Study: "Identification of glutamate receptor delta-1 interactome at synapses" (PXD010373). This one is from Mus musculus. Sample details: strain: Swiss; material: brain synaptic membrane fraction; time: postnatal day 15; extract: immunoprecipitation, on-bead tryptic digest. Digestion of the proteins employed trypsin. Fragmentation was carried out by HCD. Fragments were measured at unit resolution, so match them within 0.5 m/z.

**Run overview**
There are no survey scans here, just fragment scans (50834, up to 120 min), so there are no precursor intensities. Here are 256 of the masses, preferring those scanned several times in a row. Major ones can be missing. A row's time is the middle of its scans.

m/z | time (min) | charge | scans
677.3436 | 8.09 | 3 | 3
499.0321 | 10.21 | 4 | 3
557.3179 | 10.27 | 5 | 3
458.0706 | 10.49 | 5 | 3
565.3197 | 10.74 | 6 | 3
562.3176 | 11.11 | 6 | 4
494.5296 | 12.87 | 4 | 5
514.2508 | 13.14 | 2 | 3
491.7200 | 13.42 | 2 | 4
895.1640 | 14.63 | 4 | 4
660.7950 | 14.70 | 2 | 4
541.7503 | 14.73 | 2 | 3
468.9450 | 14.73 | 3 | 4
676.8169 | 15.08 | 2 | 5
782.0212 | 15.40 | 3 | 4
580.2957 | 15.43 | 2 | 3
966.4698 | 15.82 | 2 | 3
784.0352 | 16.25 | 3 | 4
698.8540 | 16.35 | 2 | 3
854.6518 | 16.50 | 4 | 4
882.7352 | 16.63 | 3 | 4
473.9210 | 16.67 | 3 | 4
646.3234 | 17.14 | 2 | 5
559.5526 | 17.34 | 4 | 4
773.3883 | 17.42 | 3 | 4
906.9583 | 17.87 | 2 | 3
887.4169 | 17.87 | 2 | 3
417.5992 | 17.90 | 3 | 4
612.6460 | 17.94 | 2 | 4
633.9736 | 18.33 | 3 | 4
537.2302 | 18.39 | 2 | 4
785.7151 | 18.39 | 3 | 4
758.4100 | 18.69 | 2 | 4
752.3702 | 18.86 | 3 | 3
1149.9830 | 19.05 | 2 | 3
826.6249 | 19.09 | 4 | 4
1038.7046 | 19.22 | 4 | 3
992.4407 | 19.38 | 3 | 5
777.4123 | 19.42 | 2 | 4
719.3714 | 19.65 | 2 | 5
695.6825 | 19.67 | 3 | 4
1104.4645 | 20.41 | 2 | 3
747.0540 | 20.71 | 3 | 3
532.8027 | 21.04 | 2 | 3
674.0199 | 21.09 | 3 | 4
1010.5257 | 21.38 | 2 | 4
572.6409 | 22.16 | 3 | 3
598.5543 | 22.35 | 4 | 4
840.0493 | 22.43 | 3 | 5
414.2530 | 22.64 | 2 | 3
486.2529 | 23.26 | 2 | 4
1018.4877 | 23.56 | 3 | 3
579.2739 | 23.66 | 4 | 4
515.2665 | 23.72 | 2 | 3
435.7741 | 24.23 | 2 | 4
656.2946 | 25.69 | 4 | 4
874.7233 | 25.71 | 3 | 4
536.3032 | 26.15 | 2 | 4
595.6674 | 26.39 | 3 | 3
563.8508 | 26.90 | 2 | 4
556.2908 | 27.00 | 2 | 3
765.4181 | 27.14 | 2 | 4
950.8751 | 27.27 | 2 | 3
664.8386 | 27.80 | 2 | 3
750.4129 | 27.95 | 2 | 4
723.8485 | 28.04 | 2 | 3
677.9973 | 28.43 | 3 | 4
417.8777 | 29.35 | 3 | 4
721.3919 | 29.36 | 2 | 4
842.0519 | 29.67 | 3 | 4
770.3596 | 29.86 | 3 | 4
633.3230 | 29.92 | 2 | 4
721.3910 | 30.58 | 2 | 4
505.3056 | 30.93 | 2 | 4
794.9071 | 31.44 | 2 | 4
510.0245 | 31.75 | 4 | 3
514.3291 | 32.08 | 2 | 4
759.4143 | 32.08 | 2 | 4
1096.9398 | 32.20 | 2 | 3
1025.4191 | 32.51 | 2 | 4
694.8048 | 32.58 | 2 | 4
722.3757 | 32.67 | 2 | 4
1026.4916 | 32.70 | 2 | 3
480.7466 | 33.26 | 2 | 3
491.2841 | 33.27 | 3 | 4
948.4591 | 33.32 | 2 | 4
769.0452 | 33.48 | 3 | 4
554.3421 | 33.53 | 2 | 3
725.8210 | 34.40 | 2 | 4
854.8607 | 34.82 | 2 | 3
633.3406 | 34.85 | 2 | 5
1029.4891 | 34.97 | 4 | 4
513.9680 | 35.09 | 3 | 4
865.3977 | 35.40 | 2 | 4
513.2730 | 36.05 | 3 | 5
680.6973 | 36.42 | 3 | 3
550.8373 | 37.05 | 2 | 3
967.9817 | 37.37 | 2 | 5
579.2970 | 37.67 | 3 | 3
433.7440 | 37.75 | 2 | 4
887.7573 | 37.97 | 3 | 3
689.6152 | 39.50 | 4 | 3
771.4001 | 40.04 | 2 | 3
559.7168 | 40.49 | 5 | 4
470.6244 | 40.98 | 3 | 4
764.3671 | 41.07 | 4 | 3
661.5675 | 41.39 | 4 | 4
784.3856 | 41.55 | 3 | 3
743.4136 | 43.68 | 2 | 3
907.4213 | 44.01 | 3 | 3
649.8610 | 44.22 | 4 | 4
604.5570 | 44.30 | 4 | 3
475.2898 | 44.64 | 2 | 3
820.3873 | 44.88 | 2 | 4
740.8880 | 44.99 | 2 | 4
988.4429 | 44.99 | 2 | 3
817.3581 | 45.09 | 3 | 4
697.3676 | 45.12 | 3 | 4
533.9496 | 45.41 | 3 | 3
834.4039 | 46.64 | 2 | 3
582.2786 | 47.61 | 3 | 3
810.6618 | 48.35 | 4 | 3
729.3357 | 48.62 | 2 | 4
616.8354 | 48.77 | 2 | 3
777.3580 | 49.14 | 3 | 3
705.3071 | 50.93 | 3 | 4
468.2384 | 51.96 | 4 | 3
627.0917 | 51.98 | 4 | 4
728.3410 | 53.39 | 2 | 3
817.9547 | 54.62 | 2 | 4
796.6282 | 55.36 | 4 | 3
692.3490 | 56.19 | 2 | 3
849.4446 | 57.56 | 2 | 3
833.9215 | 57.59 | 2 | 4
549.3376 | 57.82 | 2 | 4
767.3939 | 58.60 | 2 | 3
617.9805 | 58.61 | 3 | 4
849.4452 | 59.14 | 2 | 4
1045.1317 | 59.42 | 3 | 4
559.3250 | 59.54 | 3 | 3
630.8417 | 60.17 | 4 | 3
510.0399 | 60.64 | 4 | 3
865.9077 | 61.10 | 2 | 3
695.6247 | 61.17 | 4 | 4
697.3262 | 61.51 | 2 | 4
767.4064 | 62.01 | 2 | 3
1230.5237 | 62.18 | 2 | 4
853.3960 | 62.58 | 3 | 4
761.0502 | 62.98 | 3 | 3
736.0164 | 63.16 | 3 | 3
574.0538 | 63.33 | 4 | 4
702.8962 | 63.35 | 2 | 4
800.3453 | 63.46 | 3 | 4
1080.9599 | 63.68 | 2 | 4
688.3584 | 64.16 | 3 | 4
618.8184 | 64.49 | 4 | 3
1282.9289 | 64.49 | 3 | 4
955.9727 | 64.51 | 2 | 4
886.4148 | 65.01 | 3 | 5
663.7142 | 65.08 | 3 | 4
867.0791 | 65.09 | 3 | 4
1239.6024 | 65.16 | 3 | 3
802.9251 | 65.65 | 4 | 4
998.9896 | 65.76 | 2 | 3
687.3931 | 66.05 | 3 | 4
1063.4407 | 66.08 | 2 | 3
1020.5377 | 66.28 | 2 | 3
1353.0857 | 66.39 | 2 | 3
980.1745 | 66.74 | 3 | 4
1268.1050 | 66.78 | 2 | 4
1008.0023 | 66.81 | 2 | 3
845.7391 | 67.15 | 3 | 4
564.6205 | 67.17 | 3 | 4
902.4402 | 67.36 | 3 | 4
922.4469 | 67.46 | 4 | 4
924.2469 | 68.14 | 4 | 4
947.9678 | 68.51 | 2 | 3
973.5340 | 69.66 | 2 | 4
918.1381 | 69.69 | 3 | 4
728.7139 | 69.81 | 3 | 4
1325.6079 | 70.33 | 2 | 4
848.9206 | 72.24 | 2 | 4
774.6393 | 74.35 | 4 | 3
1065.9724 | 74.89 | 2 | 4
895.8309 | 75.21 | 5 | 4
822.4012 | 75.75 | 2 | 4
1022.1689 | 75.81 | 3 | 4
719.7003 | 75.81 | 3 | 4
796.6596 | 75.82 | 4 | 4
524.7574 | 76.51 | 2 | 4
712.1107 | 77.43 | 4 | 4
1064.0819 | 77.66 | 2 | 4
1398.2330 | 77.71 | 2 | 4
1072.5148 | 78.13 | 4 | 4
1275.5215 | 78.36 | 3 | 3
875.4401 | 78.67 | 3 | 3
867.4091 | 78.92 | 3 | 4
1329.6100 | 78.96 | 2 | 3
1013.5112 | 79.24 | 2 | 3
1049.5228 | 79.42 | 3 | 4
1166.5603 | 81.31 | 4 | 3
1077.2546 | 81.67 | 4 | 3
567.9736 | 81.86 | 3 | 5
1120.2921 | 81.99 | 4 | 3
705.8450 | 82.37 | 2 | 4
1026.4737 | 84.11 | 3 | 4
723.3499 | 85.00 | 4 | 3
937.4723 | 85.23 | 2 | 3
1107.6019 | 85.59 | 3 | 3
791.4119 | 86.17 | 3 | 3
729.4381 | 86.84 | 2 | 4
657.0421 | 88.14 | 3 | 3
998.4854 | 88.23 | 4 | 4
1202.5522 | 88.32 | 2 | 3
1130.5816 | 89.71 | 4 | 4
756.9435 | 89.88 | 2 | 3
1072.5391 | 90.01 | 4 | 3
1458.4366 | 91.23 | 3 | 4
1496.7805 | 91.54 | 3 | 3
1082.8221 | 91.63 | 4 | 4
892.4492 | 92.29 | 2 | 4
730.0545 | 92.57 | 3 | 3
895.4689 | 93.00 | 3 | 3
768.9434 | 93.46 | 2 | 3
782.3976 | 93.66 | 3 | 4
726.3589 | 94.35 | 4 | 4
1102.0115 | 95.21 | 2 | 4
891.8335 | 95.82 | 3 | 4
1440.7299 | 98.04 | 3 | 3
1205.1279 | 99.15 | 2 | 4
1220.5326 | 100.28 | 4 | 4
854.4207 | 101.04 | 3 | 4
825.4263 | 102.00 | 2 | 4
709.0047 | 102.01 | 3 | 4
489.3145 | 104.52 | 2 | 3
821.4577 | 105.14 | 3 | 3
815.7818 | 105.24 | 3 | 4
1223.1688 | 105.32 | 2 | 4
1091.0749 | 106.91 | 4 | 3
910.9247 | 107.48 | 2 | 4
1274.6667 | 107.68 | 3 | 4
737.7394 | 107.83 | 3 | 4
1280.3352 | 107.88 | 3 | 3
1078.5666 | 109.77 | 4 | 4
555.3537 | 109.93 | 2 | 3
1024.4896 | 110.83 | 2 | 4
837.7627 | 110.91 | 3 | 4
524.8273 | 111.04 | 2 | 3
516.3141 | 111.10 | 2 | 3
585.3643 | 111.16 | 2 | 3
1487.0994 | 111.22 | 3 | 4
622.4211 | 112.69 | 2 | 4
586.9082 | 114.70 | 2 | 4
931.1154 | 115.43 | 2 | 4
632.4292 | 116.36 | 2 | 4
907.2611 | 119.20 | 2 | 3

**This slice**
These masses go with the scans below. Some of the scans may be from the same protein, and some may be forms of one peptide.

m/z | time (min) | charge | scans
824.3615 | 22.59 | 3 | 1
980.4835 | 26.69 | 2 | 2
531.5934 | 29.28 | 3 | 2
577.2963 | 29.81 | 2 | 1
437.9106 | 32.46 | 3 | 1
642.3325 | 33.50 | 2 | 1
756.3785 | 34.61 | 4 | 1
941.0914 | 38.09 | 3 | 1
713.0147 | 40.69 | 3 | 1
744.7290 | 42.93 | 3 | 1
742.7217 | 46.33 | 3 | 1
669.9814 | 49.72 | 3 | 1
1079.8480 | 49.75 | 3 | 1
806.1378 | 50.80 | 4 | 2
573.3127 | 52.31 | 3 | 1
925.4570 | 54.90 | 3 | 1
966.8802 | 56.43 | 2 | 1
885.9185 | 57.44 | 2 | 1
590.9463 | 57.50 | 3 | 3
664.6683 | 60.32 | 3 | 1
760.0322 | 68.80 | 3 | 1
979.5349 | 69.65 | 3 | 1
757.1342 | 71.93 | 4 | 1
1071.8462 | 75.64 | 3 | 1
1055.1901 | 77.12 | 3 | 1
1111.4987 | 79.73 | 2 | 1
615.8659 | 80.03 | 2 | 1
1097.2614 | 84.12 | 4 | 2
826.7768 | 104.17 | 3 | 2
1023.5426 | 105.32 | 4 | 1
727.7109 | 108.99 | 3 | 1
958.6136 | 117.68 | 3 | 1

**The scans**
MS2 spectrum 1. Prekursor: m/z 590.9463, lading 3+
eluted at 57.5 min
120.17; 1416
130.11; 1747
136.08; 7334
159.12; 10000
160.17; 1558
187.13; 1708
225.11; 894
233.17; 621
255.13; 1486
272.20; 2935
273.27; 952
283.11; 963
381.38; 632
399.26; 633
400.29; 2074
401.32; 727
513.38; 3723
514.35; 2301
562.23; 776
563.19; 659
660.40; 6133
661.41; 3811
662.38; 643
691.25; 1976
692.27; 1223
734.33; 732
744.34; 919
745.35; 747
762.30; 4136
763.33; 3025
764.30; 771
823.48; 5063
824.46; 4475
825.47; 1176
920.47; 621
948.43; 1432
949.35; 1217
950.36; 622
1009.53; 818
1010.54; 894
Candidate: HSSSYEAWYFLQPR
Match probability: 99%
Other possibilities: none
Source protein: Ras GTPase-activating protein 3 (Rasa3, Q60790)
Peak annotations:
imm W: 159.12
imm Y: 136.08
y5: 660.40
y6: 823.48
b7: 762.30
y4: 513.38
y2: 272.20
y3: 400.29
b6: 691.25
y2-NH3: 255.13
b8: 948.43
imm F: 120.17
b7-H2O: 744.34
b2: 225.11
y7: 1009.53
b5: 562.23
a7: 734.33
y3 iso1: 401.32
b4: 399.26
a8: 920.47

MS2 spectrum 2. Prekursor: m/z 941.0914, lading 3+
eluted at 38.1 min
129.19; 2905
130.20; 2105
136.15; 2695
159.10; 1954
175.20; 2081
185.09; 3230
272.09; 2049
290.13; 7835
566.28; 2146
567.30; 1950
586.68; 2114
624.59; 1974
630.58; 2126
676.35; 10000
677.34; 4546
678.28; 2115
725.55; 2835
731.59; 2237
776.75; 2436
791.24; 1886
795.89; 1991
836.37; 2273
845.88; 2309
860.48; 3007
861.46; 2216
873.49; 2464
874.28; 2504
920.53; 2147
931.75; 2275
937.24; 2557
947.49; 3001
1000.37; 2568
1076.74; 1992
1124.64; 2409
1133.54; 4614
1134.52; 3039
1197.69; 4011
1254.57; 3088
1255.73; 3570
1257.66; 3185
Candidate: ENAERLQDDADTDNTGESALPTMTAR
Match probability: 90%
Other possibilities: none
Source protein: A-type voltage-gated potassium channel KCND2 (Kcnd2, Q9Z0V2)
Peak annotations:
y6: 676.35
y5++: 290.13
y11: 1133.54
y6 iso1: 677.34
b11: 1257.66
y11 iso1: 1134.52
y8: 860.48
y9: 947.49
b16++: 873.49
y1: 175.20

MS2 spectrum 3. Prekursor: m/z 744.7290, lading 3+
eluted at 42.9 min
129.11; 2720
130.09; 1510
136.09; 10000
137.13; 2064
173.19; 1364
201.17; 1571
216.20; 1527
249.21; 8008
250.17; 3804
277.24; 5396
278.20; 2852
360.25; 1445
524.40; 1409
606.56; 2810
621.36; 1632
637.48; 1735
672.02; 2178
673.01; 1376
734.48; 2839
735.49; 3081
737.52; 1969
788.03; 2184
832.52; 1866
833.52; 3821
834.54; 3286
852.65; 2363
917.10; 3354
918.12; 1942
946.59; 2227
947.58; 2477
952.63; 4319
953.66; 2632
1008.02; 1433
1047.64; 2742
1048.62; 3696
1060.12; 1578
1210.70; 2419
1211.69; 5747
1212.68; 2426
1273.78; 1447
Candidate: LSQAEETTVAQAKETVLSQAK
Match probability: 99%
Other possibilities: none
Source protein: A-kinase anchor protein 5 (Akap5, D3YVF0)
Peak annotations:
y18++: 952.63
y17++: 917.10
b12-H2O++: 606.56
y1-H2O: 129.11
y16++: 852.65
y15++: 788.03
y14++: 737.52
y12++: 637.48
y20++: 1060.12
b2: 201.17
y12: 1273.78
a2: 173.19

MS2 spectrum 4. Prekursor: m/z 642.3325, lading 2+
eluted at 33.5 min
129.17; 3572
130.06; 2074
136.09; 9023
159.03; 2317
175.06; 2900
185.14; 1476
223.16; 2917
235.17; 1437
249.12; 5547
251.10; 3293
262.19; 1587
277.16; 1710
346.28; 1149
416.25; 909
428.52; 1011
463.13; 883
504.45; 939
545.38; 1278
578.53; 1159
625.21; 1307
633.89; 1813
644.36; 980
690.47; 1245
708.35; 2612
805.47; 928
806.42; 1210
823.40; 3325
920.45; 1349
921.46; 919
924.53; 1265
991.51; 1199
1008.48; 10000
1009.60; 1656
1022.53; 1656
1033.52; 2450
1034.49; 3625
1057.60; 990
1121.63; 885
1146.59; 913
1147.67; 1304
Candidate: HLLDDSVLESR
Match probability: 99%
Other possibilities: none
Source protein: Ras-specific guanine nucleotide-releasing factor RalGPS1 (Ralgps1, A2AR50)
Peak annotations:
b2: 251.10
a2: 223.16
y1: 175.06
y9: 1033.52
b9: 1022.53
y2: 262.19
y8: 920.45
y6: 690.47
b3-H2O: 346.28
y7: 805.47
y8 iso1: 921.46
y10: 1146.59

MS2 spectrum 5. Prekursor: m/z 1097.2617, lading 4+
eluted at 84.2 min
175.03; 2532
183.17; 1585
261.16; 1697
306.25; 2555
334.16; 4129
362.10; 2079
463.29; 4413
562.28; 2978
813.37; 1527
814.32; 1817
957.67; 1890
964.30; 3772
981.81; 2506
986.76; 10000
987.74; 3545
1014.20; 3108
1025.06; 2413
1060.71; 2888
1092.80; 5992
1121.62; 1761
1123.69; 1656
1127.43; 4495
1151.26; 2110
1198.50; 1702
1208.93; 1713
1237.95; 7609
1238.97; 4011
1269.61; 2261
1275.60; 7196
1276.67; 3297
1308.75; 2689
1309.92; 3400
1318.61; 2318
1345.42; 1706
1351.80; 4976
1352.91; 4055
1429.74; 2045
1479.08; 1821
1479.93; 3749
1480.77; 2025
Candidate: FWEVISDEHGIDPTGTYHGDSDLQLDRISVYYNEATGGK isolated at M+1
Match probability: 80%
Other possibilities: none
Source protein: Tubulin beta-5 chain (Tubb5, P99024), if the peptide is right
Peak annotations:
y27+++: 986.76
y34+++: 1237.95
y35+++ or b33+++: 1275.60
precursor-H2O++++: 1092.80
y24++: 1351.80
y31+++: 1127.43
b3: 463.29
b2: 334.16
y17++: 964.30
y6 or b4: 562.28
a2: 306.25
y28+++: 1025.06
b34+++: 1318.61
y21++: 1151.26
y4: 362.10
y27++: 1479.08
b14++ or b22-H2O+++: 814.32
y33+++: 1208.93
y37-H2O+++: 1345.42
y3: 261.16

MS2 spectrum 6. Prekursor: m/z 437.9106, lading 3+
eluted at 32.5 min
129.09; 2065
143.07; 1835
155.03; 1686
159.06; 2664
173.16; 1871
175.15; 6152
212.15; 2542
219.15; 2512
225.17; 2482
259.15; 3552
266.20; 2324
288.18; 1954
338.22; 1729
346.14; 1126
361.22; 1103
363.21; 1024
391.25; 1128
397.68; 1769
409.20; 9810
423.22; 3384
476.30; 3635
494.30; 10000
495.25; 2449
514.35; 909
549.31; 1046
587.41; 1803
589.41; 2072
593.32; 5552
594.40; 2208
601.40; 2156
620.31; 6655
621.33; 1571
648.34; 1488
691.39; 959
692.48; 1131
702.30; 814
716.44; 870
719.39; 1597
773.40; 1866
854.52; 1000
Candidate: HSLAPNVVAFTR
Match probability: 99%
Other possibilities: none
Source protein: Ras-specific guanine nucleotide-releasing factor RalGPS1 (Ralgps1, A2AR50)
Peak annotations:
y4: 494.30
b4: 409.20
b6: 620.31
y1: 175.15
y5: 593.32
y4-H2O: 476.30
y2-NH3: 259.15
y3: 423.22
y3++: 212.15
b2: 225.17
y4 iso1: 495.25
y5 iso1: 594.40
b3: 338.22
b7: 719.39
b6 iso1: 621.33
y6: 692.48
b4-H2O: 391.25

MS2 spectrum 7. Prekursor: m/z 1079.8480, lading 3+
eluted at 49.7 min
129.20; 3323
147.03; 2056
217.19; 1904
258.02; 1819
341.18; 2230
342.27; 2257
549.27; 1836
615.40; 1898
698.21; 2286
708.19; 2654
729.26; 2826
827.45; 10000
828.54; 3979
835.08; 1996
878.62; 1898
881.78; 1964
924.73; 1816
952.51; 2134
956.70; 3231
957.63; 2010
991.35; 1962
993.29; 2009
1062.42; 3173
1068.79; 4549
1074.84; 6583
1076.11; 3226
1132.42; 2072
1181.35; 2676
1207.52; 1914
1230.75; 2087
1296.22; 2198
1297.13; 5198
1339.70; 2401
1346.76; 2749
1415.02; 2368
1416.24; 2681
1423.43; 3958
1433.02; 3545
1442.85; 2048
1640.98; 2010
Candidate: M(ox)NNGDVDLTNDRYSMVGGNLVINNPDKQK
Match probability: 70%
Other possibilities: MNNGDVDLTNDRYSM(ox)VGGNLVINNPDKQK (15%)
Too few site-determining ions to place the modification firmly.
Source protein: Contactin-1 (Cntn1, P12960)
Peak annotations for the leading candidate:
y19++: 1074.84
y1-H2O: 129.20
y8: 956.70
a10: 1062.42
y6: 729.26
y12: 1339.70
y23++: 1296.22
b21-H2O++: 1132.42
y1: 147.03
y8 iso1: 957.63
b4++: 217.19
y5: 615.40
y2-NH3: 258.02

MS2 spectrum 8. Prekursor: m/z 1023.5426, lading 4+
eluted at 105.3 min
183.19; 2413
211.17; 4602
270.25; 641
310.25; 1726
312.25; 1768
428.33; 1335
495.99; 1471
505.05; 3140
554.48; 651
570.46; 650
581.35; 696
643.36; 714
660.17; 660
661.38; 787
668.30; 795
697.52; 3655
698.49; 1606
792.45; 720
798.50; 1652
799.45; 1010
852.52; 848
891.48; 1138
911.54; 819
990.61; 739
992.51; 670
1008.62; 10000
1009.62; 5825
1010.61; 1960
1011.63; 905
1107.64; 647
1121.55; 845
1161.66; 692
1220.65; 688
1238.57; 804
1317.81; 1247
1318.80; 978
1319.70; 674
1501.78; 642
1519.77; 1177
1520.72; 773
Candidate: not identified

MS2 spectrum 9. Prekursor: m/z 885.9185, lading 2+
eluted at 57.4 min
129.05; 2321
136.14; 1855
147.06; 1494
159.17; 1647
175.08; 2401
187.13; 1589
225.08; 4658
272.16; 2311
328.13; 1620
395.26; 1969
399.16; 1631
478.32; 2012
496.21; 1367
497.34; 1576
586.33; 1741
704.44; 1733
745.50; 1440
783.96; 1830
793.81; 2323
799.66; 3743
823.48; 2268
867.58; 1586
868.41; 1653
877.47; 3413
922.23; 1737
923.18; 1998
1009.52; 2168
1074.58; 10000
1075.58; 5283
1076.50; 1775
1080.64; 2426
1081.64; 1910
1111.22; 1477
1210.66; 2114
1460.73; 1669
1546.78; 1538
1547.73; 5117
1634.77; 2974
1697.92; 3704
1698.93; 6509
The same neutral mass as scan 1, at another charge and at about the same time. Recurring here: scan 1's b2, b4, y2, y6 and y7.
Candidate: HSSSYEAWYFLQPR
Match probability: 99%
Other possibilities: none
Source protein: Ras GTPase-activating protein 3 (Rasa3, Q60790)
Peak annotations:
b2: 225.08
y8: 1080.64
y1: 175.08
y2: 272.16
y6: 823.48
y7: 1009.52
y8 iso1: 1081.64
imm Y: 136.14
imm W: 159.17
b4: 399.16
y12: 1546.78

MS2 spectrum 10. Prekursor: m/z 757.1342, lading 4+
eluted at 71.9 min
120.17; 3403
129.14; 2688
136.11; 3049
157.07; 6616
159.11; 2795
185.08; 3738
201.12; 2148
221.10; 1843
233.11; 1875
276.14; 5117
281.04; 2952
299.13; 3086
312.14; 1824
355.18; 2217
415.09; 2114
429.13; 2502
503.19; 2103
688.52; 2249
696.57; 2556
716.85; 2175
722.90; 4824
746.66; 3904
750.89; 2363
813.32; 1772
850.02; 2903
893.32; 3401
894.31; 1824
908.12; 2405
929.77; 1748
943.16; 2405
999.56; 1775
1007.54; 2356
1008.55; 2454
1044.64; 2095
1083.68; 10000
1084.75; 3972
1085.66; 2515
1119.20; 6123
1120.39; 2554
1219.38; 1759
Candidate: ALFQETVAPAIEKDFKEGTFDANNLEK
Match probability: 90%
Other possibilities: none
Source protein: Large ribosomal subunit protein mL41 (Mrpl41, Q9CQN7)
Peak annotations:
y19++: 1083.68
a2: 157.07
y20++: 1119.20
y2: 276.14
y19+++: 722.90
y20+++: 746.66
b2: 185.08
imm F: 120.17
y1-H2O: 129.14
y16++: 943.16
y6: 688.52
y4: 503.19
y17++: 999.56
y22+++: 813.32
y22++: 1219.38

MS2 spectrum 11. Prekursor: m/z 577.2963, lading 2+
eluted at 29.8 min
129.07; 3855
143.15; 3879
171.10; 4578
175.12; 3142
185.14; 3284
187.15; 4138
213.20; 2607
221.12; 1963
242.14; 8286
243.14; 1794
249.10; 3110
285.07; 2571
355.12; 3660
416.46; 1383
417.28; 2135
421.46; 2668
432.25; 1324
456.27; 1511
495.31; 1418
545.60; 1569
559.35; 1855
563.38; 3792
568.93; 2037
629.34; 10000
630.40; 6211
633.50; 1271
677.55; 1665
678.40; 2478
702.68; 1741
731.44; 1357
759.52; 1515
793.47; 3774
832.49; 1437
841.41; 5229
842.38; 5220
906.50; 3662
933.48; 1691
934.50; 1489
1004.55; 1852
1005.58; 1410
Candidate: GLAAPDPDLER
Match probability: 99%
Other possibilities: none
Source protein: Testis-specific Y-encoded-like protein 5 (Tspyl5, Q69ZB3)
Peak annotations:
y5: 629.34
b3: 242.14
y7: 841.41
b2: 171.10
a2: 143.15
y1: 175.12
y7++: 421.46
y3: 417.28
b9-H2O: 832.49

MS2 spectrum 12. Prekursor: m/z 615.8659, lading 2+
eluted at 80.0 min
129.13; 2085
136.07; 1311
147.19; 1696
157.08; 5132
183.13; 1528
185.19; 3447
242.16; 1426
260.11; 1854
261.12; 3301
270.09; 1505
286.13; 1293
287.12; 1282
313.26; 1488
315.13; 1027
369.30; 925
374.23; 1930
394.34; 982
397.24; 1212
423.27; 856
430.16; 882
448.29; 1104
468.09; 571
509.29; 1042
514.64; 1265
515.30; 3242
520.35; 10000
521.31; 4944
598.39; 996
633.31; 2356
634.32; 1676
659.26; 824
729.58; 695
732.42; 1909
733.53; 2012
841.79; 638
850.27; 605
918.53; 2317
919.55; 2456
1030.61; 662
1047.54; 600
Candidate: ALQWVIPYIK
Match probability: 99%
Other possibilities: none
Source protein: CAAX box 1 homolog A (Human) (Rtl8b, Q9D1F0)
Peak annotations:
y4: 520.35
a2: 157.08
b2: 185.19
y5: 633.31
y7: 918.53
y1-H2O: 129.13
y6: 732.42
y2: 260.11
y1: 147.19
b3: 313.26
y2-H2O: 242.16
imm Y: 136.07
b5: 598.39
y3: 423.27

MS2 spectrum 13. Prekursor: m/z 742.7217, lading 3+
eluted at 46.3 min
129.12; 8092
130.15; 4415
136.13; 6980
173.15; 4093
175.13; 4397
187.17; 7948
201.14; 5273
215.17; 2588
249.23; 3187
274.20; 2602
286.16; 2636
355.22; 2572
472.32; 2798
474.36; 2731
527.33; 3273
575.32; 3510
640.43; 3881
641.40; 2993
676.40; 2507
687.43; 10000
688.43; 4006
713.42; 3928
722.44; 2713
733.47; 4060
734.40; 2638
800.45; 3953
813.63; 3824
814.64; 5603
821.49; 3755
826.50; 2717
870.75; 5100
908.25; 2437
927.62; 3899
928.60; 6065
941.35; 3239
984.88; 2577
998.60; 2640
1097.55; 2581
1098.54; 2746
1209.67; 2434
Candidate: RVVLGDSVDGGGADQLGGVAEVR
Match probability: 99%
Other possibilities: none
Source protein: Guided entry of tail-anchored proteins factor CAMLG (Camlg, P49070)
Peak annotations:
y7: 687.43
a1: 129.12
y9: 928.60
y1: 175.13
y7 iso1: 688.43
y8: 800.45
b6: 640.43
y4: 474.36
b8: 826.50
b10: 998.60
y2: 274.20
y11-NH3: 1097.55
b3: 355.22

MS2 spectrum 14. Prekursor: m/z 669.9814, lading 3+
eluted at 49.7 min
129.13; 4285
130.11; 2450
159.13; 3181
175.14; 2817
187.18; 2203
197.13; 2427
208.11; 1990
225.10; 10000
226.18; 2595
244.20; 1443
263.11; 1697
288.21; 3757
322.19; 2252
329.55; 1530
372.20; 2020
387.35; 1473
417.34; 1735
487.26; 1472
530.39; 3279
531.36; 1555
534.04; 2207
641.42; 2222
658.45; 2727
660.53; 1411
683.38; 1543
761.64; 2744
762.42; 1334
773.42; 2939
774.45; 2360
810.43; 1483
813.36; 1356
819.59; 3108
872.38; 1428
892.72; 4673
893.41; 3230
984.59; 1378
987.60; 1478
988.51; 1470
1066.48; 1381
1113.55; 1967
Candidate: SHFDFEEEDVDKLEIR
Match probability: 99%
Other possibilities: none
Source protein: Ras GTPase-activating protein 3 (Rasa3, Q60790)
Peak annotations:
b2: 225.10
y14++: 892.72
y2: 288.21
y4: 530.39
y6: 773.42
y1: 175.14
y12++: 761.64
y5: 658.45
a2: 197.13
y5-NH3: 641.42
b3: 372.20
y3: 417.34
y4 iso1: 531.36
y8: 987.60
y6++: 387.35
b4: 487.26
b4++: 244.20

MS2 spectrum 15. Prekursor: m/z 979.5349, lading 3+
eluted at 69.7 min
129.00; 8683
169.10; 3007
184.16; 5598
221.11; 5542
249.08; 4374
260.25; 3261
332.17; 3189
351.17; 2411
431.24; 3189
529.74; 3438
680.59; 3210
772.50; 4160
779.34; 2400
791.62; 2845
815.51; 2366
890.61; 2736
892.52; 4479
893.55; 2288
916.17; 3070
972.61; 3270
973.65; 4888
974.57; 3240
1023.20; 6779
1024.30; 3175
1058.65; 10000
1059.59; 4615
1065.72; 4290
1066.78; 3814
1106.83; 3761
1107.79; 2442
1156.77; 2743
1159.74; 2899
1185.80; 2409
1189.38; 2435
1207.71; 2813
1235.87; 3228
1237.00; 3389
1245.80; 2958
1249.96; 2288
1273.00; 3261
Candidate: no confident match

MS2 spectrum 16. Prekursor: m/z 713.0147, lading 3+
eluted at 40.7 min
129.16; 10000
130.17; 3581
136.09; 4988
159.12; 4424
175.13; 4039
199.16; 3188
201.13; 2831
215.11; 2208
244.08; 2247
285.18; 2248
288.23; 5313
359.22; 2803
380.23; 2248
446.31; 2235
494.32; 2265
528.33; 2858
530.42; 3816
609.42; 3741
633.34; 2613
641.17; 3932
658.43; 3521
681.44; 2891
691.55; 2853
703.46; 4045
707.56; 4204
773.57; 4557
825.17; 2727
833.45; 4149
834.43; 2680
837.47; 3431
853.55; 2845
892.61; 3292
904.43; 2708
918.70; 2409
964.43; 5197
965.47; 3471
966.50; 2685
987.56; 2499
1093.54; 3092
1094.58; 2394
Candidate: KSHFDFEEEDVDKLEIR isolated at M+1
Match probability: 99%
Other possibilities: none
Source protein: Ras GTPase-activating protein 3 (Rasa3, Q60790)
Peak annotations:
y2: 288.23
y6: 773.57
y1: 175.13
y15+++: 641.17
y4: 530.42
y5: 658.43
y14++: 892.61
b2-NH3: 199.16
y8: 987.56
y8++: 494.32
b7++: 446.31

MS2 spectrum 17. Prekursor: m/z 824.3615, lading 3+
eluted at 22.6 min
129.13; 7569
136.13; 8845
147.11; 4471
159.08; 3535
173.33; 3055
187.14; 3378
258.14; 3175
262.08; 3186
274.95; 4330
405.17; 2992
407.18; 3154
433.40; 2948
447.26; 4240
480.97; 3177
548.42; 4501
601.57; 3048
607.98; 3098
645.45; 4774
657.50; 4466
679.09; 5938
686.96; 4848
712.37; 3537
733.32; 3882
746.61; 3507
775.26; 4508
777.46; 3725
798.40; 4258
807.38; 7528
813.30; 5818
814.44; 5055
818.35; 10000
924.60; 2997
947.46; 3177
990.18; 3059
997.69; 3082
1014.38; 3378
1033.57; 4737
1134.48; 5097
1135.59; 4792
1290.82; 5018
Candidate: unknown

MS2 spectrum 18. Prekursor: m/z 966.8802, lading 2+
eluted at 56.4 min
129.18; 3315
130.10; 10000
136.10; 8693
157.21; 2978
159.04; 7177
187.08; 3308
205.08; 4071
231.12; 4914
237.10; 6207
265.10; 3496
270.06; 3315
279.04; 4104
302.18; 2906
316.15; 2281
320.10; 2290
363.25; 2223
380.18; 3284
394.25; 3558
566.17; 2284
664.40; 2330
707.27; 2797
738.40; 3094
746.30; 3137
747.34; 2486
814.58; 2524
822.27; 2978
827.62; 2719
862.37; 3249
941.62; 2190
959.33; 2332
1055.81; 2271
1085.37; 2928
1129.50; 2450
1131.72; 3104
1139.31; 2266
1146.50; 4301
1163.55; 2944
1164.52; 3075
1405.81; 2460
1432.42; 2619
Candidate: QYANDNGVDGEWTYDDA
Match probability: 90%
Other possibilities: none
Source protein: Immunoglobulin G-binding protein G (spg, P06654, Streptococcus sp.), a common contaminant
Peak annotations:
imm Y: 136.10
imm W: 159.04
y2: 205.08
b8: 862.37
b7-NH3: 746.30
b11: 1163.55
y3-H2O: 302.18
b13-H2O: 1432.42
b9-H2O: 959.33
y3: 320.10
y5-H2O: 566.17
b3: 363.25

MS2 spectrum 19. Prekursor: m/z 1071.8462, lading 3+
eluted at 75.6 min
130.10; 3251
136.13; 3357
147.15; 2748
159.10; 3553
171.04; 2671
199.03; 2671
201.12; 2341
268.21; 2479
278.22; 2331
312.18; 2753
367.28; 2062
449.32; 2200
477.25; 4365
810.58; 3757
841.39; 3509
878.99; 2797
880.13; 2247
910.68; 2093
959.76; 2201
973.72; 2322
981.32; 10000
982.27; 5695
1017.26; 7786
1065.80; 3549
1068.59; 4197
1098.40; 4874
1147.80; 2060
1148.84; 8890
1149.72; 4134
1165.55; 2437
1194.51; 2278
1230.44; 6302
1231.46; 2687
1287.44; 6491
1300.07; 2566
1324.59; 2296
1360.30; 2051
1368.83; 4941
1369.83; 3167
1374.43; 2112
Candidate: TPMFYNYTYAPEDTEVLRPYSNVSNLK isolated at M+1
Match probability: 55%
Other possibilities: TPMFYNYTYAPEDTEVLRPYSNVSN(deam)LK (15%); TPMFYNYTYAPEDTEVLRPYSN(deam)VSNLK (15%)
Source protein: Myotubularin-related protein 5 (Sbf1, Q6ZPE2), if the peptide is right
Peak annotations for the leading candidate:
y17++: 981.32
y20++: 1148.84
y22++: 1287.44
y21++: 1230.44
y23++: 1368.83
y19++: 1098.40
b4: 477.25
y14++: 810.58
precursor-H2O+++: 1065.80
imm Y: 136.13
b3-H2O: 312.18
y1: 147.15
a2: 171.04
b2: 199.03
a4: 449.32

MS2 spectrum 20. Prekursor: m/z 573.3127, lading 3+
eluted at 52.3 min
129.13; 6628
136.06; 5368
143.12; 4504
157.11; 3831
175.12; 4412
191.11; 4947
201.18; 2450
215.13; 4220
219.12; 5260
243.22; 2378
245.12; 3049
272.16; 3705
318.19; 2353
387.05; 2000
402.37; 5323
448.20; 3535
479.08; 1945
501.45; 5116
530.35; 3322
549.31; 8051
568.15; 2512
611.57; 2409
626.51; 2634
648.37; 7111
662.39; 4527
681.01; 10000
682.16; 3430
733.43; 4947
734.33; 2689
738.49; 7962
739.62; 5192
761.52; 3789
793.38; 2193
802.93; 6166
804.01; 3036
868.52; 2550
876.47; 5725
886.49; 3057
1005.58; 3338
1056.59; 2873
Candidate: IEDIRATSVALTWSR
Match probability: 99%
Other possibilities: none
Source protein: Contactin-1 (Cntn1, P12960)
Peak annotations:
y12++: 681.01
y4: 549.31
y13++: 738.49
y14++: 802.93
y6: 733.43
y5: 662.39
y1: 175.12
a2: 215.13
y1-H2O: 157.11
y3: 448.20
b8: 886.49
b10: 1056.59
y6 iso1: 734.33
b8-H2O: 868.52
b2: 243.22

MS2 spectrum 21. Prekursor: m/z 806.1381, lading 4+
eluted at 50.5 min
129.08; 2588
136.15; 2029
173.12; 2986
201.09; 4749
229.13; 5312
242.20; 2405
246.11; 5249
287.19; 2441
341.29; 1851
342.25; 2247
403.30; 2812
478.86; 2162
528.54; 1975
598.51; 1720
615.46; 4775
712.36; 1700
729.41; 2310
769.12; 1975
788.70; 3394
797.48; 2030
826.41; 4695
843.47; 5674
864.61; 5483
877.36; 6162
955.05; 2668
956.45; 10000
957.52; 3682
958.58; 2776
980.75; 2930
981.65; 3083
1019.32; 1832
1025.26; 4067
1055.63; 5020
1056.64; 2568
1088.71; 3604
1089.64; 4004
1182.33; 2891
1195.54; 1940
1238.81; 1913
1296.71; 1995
Candidate: MNNGDVDLTNDRYSMVGGNLVINNPDKQK
Match probability: 90%
Other possibilities: none
Source protein: Contactin-1 (Cntn1, P12960)
Peak annotations:
y8: 956.45
y7: 843.47
b2-NH3: 229.13
b2: 246.11
y9: 1055.63
y5: 615.46
y22+++ or y7-NH3: 826.41
y8 iso1: 957.52
y21+++: 788.70
y21++: 1182.33
y3: 403.30
y26+++: 955.05
y1-H2O or y2-H2O++: 129.08
y9 iso1: 1056.64
y6: 729.41
b3-H2O: 342.25
y8++: 478.86
imm Y: 136.15
y9++: 528.54
y22++: 1238.81
y6-NH3: 712.36

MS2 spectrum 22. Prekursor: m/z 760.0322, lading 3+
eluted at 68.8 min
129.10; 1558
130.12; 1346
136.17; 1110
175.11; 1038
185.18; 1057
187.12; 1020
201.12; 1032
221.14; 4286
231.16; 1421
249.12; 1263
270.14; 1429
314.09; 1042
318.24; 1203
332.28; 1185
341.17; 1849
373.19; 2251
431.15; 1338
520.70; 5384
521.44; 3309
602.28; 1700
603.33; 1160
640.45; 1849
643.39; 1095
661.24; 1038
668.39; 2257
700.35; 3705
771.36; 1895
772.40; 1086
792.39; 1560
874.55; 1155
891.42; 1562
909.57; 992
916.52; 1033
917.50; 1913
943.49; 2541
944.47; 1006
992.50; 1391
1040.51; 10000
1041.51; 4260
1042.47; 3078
Candidate: TFTVTEMVTEVPGDAPTEPEK
Match probability: 90%
Other possibilities: none
Source protein: Immunoglobulin G-binding protein G (spg, P06654, Streptococcus sp.), a common contaminant
Peak annotations:
y10: 1040.51
y10++: 520.70
a2: 221.14
y10 iso1: 1041.51
y6: 700.35
y9: 943.49
b12++: 668.39
y3: 373.19
y7: 771.36
b8-H2O: 891.42
b7-H2O: 792.39
y1-H2O: 129.10
b2-H2O: 231.16
b9-H2O: 992.50
b4-H2O: 431.15
b2: 249.12
y5: 603.33
y7 iso1: 772.40
b6-H2O: 661.24
y3++: 187.12
y9 iso1: 944.47
b8: 909.57

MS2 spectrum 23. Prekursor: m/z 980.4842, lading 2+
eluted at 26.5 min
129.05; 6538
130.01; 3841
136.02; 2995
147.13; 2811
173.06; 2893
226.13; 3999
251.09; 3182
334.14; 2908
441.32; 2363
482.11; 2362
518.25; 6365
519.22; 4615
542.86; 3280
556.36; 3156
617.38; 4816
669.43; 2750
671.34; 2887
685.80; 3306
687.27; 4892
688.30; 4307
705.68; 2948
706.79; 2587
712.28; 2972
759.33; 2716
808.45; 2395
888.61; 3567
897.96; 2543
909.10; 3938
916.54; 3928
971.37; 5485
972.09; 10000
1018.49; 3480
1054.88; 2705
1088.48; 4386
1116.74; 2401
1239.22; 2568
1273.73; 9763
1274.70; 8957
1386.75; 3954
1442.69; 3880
Candidate: KSGETALGQAEEAAVGQADK
Match probability: 99%
Other possibilities: none
Source protein: A-kinase anchor protein 5 (Akap5, D3YVF0)
Peak annotations:
y13: 1273.73
y13 iso1: 1274.70
y1-H2O: 129.05
y5: 518.25
precursor-H2O++: 971.37
b7: 687.27
y6: 617.38
y11: 1088.48
y14: 1386.75
y19++: 916.54
b15: 1442.69
y9: 888.61
b6-H2O: 556.36
y7-NH3: 671.34
y1: 147.13
b7-H2O: 669.43
y8: 759.33

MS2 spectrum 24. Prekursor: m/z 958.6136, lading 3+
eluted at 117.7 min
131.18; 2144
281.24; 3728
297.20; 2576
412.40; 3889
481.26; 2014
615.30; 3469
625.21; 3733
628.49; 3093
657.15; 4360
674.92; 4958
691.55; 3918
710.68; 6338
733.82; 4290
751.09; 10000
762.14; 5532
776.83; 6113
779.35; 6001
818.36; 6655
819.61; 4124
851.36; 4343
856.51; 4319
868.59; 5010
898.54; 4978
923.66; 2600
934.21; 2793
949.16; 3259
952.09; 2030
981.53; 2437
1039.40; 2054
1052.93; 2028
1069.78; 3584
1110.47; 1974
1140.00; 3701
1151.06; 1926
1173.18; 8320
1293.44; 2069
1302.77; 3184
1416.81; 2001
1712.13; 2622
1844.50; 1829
Candidate: not identified

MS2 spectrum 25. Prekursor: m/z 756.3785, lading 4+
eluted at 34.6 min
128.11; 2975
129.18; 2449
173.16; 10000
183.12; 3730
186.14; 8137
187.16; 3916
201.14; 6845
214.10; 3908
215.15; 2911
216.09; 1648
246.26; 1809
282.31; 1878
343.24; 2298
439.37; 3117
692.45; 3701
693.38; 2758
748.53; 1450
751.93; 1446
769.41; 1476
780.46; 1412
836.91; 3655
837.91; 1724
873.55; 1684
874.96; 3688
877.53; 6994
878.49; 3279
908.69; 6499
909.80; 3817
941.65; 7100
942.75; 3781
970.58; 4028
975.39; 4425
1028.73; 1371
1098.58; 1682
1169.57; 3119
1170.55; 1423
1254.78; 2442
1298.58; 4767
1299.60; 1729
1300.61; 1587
Candidate: VTVTNPDTGRYVHKDETMTPSTAFQVK
Match probability: 90%
Other possibilities: none
Source protein: Contactin-1 (Cntn1, P12960)
Peak annotations:
a2: 173.16
y25+++: 941.65
y8: 877.53
b2: 201.14
y24+++: 908.69
y26+++: 975.39
b2-H2O: 183.12
y23+++: 874.96
y22+++: 836.91
y8 iso1: 878.49
y8++: 439.37
y22++: 1254.78
b3-H2O: 282.31
y2: 246.26
b20+++: 748.53
precursor-H2O++++: 751.93
y7: 780.46

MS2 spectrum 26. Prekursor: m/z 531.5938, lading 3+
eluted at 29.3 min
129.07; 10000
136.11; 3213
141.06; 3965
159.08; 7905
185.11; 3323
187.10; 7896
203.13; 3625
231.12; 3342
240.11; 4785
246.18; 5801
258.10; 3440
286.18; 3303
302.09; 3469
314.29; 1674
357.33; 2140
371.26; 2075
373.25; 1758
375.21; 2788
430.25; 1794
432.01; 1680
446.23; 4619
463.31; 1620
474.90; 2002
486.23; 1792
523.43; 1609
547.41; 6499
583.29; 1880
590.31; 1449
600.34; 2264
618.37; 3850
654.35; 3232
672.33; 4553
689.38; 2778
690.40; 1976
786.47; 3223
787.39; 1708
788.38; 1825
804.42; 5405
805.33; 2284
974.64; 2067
Candidate: GETTTEAVDAATAEKV
Match probability: 99%
Other possibilities: none
Source protein: Immunoglobulin G-binding protein G (spg, P06654, Streptococcus sp.), a common contaminant
Peak annotations:
a2: 159.08
b2: 187.10
y5: 547.41
y2: 246.18
y8: 804.42
y4: 446.23
b7-H2O or y7-NH3: 672.33
y6: 618.37
y3: 375.21
y7: 689.38
y8 iso1: 805.33
y6-H2O: 600.34
y10: 974.64

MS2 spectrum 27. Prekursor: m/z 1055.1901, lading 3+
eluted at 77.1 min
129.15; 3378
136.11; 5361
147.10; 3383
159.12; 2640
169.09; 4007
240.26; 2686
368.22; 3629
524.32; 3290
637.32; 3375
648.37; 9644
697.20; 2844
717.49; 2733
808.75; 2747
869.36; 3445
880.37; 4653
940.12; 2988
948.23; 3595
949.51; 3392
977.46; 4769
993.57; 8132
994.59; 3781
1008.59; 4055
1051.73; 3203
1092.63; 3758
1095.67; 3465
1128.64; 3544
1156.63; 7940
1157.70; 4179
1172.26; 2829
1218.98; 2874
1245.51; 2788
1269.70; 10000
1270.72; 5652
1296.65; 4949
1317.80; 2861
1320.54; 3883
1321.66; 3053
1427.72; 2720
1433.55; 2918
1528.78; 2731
Candidate: unknown

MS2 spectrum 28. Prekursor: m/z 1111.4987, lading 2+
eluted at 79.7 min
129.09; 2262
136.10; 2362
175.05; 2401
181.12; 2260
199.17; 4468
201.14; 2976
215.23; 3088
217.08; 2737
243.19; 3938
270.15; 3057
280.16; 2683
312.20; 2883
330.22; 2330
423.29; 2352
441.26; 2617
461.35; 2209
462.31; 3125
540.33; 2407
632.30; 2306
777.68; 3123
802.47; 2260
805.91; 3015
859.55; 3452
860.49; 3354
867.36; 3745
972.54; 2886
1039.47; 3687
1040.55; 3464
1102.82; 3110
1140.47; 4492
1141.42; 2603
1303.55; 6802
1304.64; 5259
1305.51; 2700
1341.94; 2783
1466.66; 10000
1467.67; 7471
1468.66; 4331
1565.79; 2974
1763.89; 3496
Candidate: ELSEPTVYYTGDFEEWTR
Match probability: 99%
Other possibilities: none
Source protein: Reelin (Reln, Q60841)
Peak annotations:
y11: 1466.66
y11 iso1: 1467.67
y10: 1303.55
y10 iso1: 1304.64
y9: 1140.47
b2: 243.19
y6: 867.36
y8: 1039.47
y14: 1763.89
y3: 462.31
precursor-H2O++: 1102.82
a2: 215.23
y12: 1565.79
b3-H2O: 312.20
b4-H2O: 441.26
y9 iso1: 1141.42
y1: 175.05
imm Y: 136.10
b3: 330.22

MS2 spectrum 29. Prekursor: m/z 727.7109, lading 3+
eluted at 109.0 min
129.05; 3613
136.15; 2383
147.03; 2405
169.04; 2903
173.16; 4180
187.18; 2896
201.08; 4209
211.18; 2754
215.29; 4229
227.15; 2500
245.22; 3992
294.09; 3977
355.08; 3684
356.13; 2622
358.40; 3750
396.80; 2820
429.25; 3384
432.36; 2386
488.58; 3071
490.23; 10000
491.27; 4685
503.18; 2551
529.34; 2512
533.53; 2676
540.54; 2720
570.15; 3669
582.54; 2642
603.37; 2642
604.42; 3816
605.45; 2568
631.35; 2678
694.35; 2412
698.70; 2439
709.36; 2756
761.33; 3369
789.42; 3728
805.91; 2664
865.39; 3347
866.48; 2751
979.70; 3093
Candidate: VTPEEFASQITLM(ox)DIPVFK
Match probability: 90%
Other possibilities: none
Source protein: Ras-specific guanine nucleotide-releasing factor RalGPS1 (Ralgps1, A2AR50)
Peak annotations:
y4: 490.23
b2: 201.08
a2: 173.16
y2: 294.09
y1-H2O: 129.05
y7: 865.39
y9++: 540.54
y5: 603.37
y1: 147.03

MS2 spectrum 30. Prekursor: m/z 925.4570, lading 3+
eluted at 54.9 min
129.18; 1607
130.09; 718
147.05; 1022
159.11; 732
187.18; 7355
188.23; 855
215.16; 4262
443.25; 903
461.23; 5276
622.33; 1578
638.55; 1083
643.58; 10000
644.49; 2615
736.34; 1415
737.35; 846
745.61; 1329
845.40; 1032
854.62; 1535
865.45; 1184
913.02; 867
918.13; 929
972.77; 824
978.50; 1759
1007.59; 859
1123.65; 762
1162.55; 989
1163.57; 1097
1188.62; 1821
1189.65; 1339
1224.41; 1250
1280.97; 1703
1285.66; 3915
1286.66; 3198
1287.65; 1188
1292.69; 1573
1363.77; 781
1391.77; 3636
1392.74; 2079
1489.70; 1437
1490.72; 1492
Candidate: TILSDDWKDAKTDPPIIEGNMESAK
Match probability: 90%
Other possibilities: none
Source protein: Contactin-1 (Cntn1, P12960)
Peak annotations:
y12++: 643.58
a2: 187.18
b2: 215.16
y12: 1285.66
y12 iso1: 1286.66
y11: 1188.62
y9: 978.50
y23++: 1280.97
y1-H2O: 129.18
b13 iso1: 1490.72
b13: 1489.70
y7: 736.34
y11 iso1: 1189.65
b13++: 745.61
y22++: 1224.41
y8: 865.45
y1: 147.05
b21-NH3++ or b21-H2O++: 1162.55
y7 iso1: 737.35
y18++: 972.77
imm W: 159.11

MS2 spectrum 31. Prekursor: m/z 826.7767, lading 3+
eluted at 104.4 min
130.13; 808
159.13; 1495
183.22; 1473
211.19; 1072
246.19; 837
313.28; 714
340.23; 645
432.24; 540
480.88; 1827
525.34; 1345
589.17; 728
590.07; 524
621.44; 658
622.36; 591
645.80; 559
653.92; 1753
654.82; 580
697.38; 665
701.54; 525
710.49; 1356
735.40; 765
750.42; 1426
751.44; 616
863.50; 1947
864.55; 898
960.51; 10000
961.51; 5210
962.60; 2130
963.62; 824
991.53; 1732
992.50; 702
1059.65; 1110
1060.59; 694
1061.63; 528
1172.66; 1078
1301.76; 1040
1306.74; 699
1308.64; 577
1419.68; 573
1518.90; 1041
Candidate: GVRPDPLQQWELVPIEVFEAR
Match probability: 99%
Other possibilities: none
Source protein: Myotubularin-related protein 5 (Sbf1, Q6ZPE2)
Peak annotations:
y8: 960.51
y8 iso1: 961.51
y7 or b8: 863.50
y8++: 480.88
b11++: 653.92
b9: 991.53
imm W: 159.13
y6: 750.42
b12++: 710.49
b5: 525.34
y9: 1059.65
y10: 1172.66
b13: 1518.90
y11: 1301.76
y2: 246.19
b10++: 589.17
b3: 313.28
b9 iso1: 992.50
b11: 1306.74
y9 iso1: 1060.59
y5: 621.44
y6 iso1: 751.44
b12: 1419.68
b12-H2O++: 701.54

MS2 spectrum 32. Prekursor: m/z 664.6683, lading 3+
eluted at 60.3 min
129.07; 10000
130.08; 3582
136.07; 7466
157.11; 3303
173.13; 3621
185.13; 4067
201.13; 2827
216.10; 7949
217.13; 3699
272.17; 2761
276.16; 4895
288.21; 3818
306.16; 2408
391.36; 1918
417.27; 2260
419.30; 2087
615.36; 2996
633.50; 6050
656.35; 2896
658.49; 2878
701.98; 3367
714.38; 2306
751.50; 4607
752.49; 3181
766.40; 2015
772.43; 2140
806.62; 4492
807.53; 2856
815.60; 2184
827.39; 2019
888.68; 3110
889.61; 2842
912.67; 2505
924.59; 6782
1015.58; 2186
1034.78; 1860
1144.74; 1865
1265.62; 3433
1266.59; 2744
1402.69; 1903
Candidate: SQFQVEEEDIEKLEIR
Match probability: 99%
Other possibilities: none
Source protein: Ras GTPase-activating protein 2 (Rasa2, P58069)
Peak annotations:
b2: 216.10
y12++: 751.50
y2: 288.21
y11++: 701.98
y1-H2O: 157.11
y14++: 888.68
y5: 658.49
y3: 417.27
y8: 1015.58
y13++: 815.60
y11: 1402.69
y9: 1144.74

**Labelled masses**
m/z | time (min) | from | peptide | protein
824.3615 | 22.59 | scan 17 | unassigned | -
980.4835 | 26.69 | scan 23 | KSGETALGQAEEAAVGQADK | Akap5
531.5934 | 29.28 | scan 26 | GETTTEAVDAATAEKV | spg of Streptococcus sp., a contaminant
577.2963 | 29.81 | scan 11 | GLAAPDPDLER | Tspyl5
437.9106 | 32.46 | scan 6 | HSLAPNVVAFTR | Ralgps1
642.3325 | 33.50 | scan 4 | HLLDDSVLESR | Ralgps1
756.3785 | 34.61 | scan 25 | VTVTNPDTGRYVHKDETMTPSTAFQVK | Cntn1
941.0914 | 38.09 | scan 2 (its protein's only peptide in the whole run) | ENAERLQDDADTDNTGESALPTMTAR | Kcnd2 (rests on one peptide)
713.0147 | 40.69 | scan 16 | KSHFDFEEEDVDKLEIR isolated at M+1 | Rasa3
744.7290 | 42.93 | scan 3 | LSQAEETTVAQAKETVLSQAK | Akap5
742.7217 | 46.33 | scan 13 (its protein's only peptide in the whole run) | RVVLGDSVDGGGADQLGGVAEVR | Camlg (rests on one peptide)
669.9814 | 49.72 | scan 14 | SHFDFEEEDVDKLEIR | Rasa3
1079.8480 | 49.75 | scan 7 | M(ox)NNGDVDLTNDRYSMVGGNLVINNPDKQK (site uncertain) | Cntn1
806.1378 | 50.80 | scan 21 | MNNGDVDLTNDRYSMVGGNLVINNPDKQK | Cntn1
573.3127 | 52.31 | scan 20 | IEDIRATSVALTWSR | Cntn1
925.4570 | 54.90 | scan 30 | TILSDDWKDAKTDPPIIEGNMESAK | Cntn1
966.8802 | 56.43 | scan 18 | QYANDNGVDGEWTYDDA | spg of Streptococcus sp., a contaminant
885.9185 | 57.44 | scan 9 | HSSSYEAWYFLQPR | Rasa3
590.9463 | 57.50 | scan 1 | HSSSYEAWYFLQPR | Rasa3
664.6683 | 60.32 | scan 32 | SQFQVEEEDIEKLEIR | Rasa2
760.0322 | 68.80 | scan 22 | TFTVTEMVTEVPGDAPTEPEK | spg of Streptococcus sp., a contaminant
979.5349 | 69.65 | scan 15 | unassigned | -
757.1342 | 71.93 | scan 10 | ALFQETVAPAIEKDFKEGTFDANNLEK | Mrpl41
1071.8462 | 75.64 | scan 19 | TPMFYNYTYAPEDTEVLRPYSNVSNLK isolated at M+1 (uncertain) | Sbf1, if the peptide is right
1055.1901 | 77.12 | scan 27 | unassigned | -
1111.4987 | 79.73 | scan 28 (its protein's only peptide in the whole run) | ELSEPTVYYTGDFEEWTR | Reln (rests on one peptide)
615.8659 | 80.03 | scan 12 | ALQWVIPYIK | Rtl8b
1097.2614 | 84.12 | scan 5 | FWEVISDEHGIDPTGTYHGDSDLQLDRISVYYNEATGGK isolated at M+1 (uncertain) | Tubb5, if the peptide is right
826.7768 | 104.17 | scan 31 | GVRPDPLQQWELVPIEVFEAR | Sbf1
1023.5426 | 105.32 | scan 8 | unassigned | -
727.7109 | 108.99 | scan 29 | VTPEEFASQITLM(ox)DIPVFK | Ralgps1
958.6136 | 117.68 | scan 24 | unassigned | -

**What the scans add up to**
- Scans 1, 9, 14 and 16: 3 peptides of Ras GTPase-activating protein 3 (Rasa3, Q60790). These scans cover residues 211-227 and 255-268 of its 834 residues.
- Scans 3 and 23: 2 peptides of A-kinase anchor protein 5 (Akap5, D3YVF0). These scans cover residues 298-317 and 348-368 of its 745 residues.
- Scans 4, 6 and 29: 3 peptides of Ras-specific guanine nucleotide-releasing factor RalGPS1 (Ralgps1, A2AR50). These scans cover residues 49-67, 85-96 and 368-378 of its 585 residues.
- Scans 7, 20, 21, 25 and 30: 4 peptides of Contactin-1 (Cntn1, P12960). These scans cover residues 79-107, 614-628, 645-669 and 759-785 of its 1020 residues.
- Scans 18, 22 and 26: 3 peptides of Immunoglobulin G-binding protein G (spg, P06654, Streptococcus sp.), a common contaminant. These scans cover residues 240-255, 258-274 and 347-367 of its 448 residues.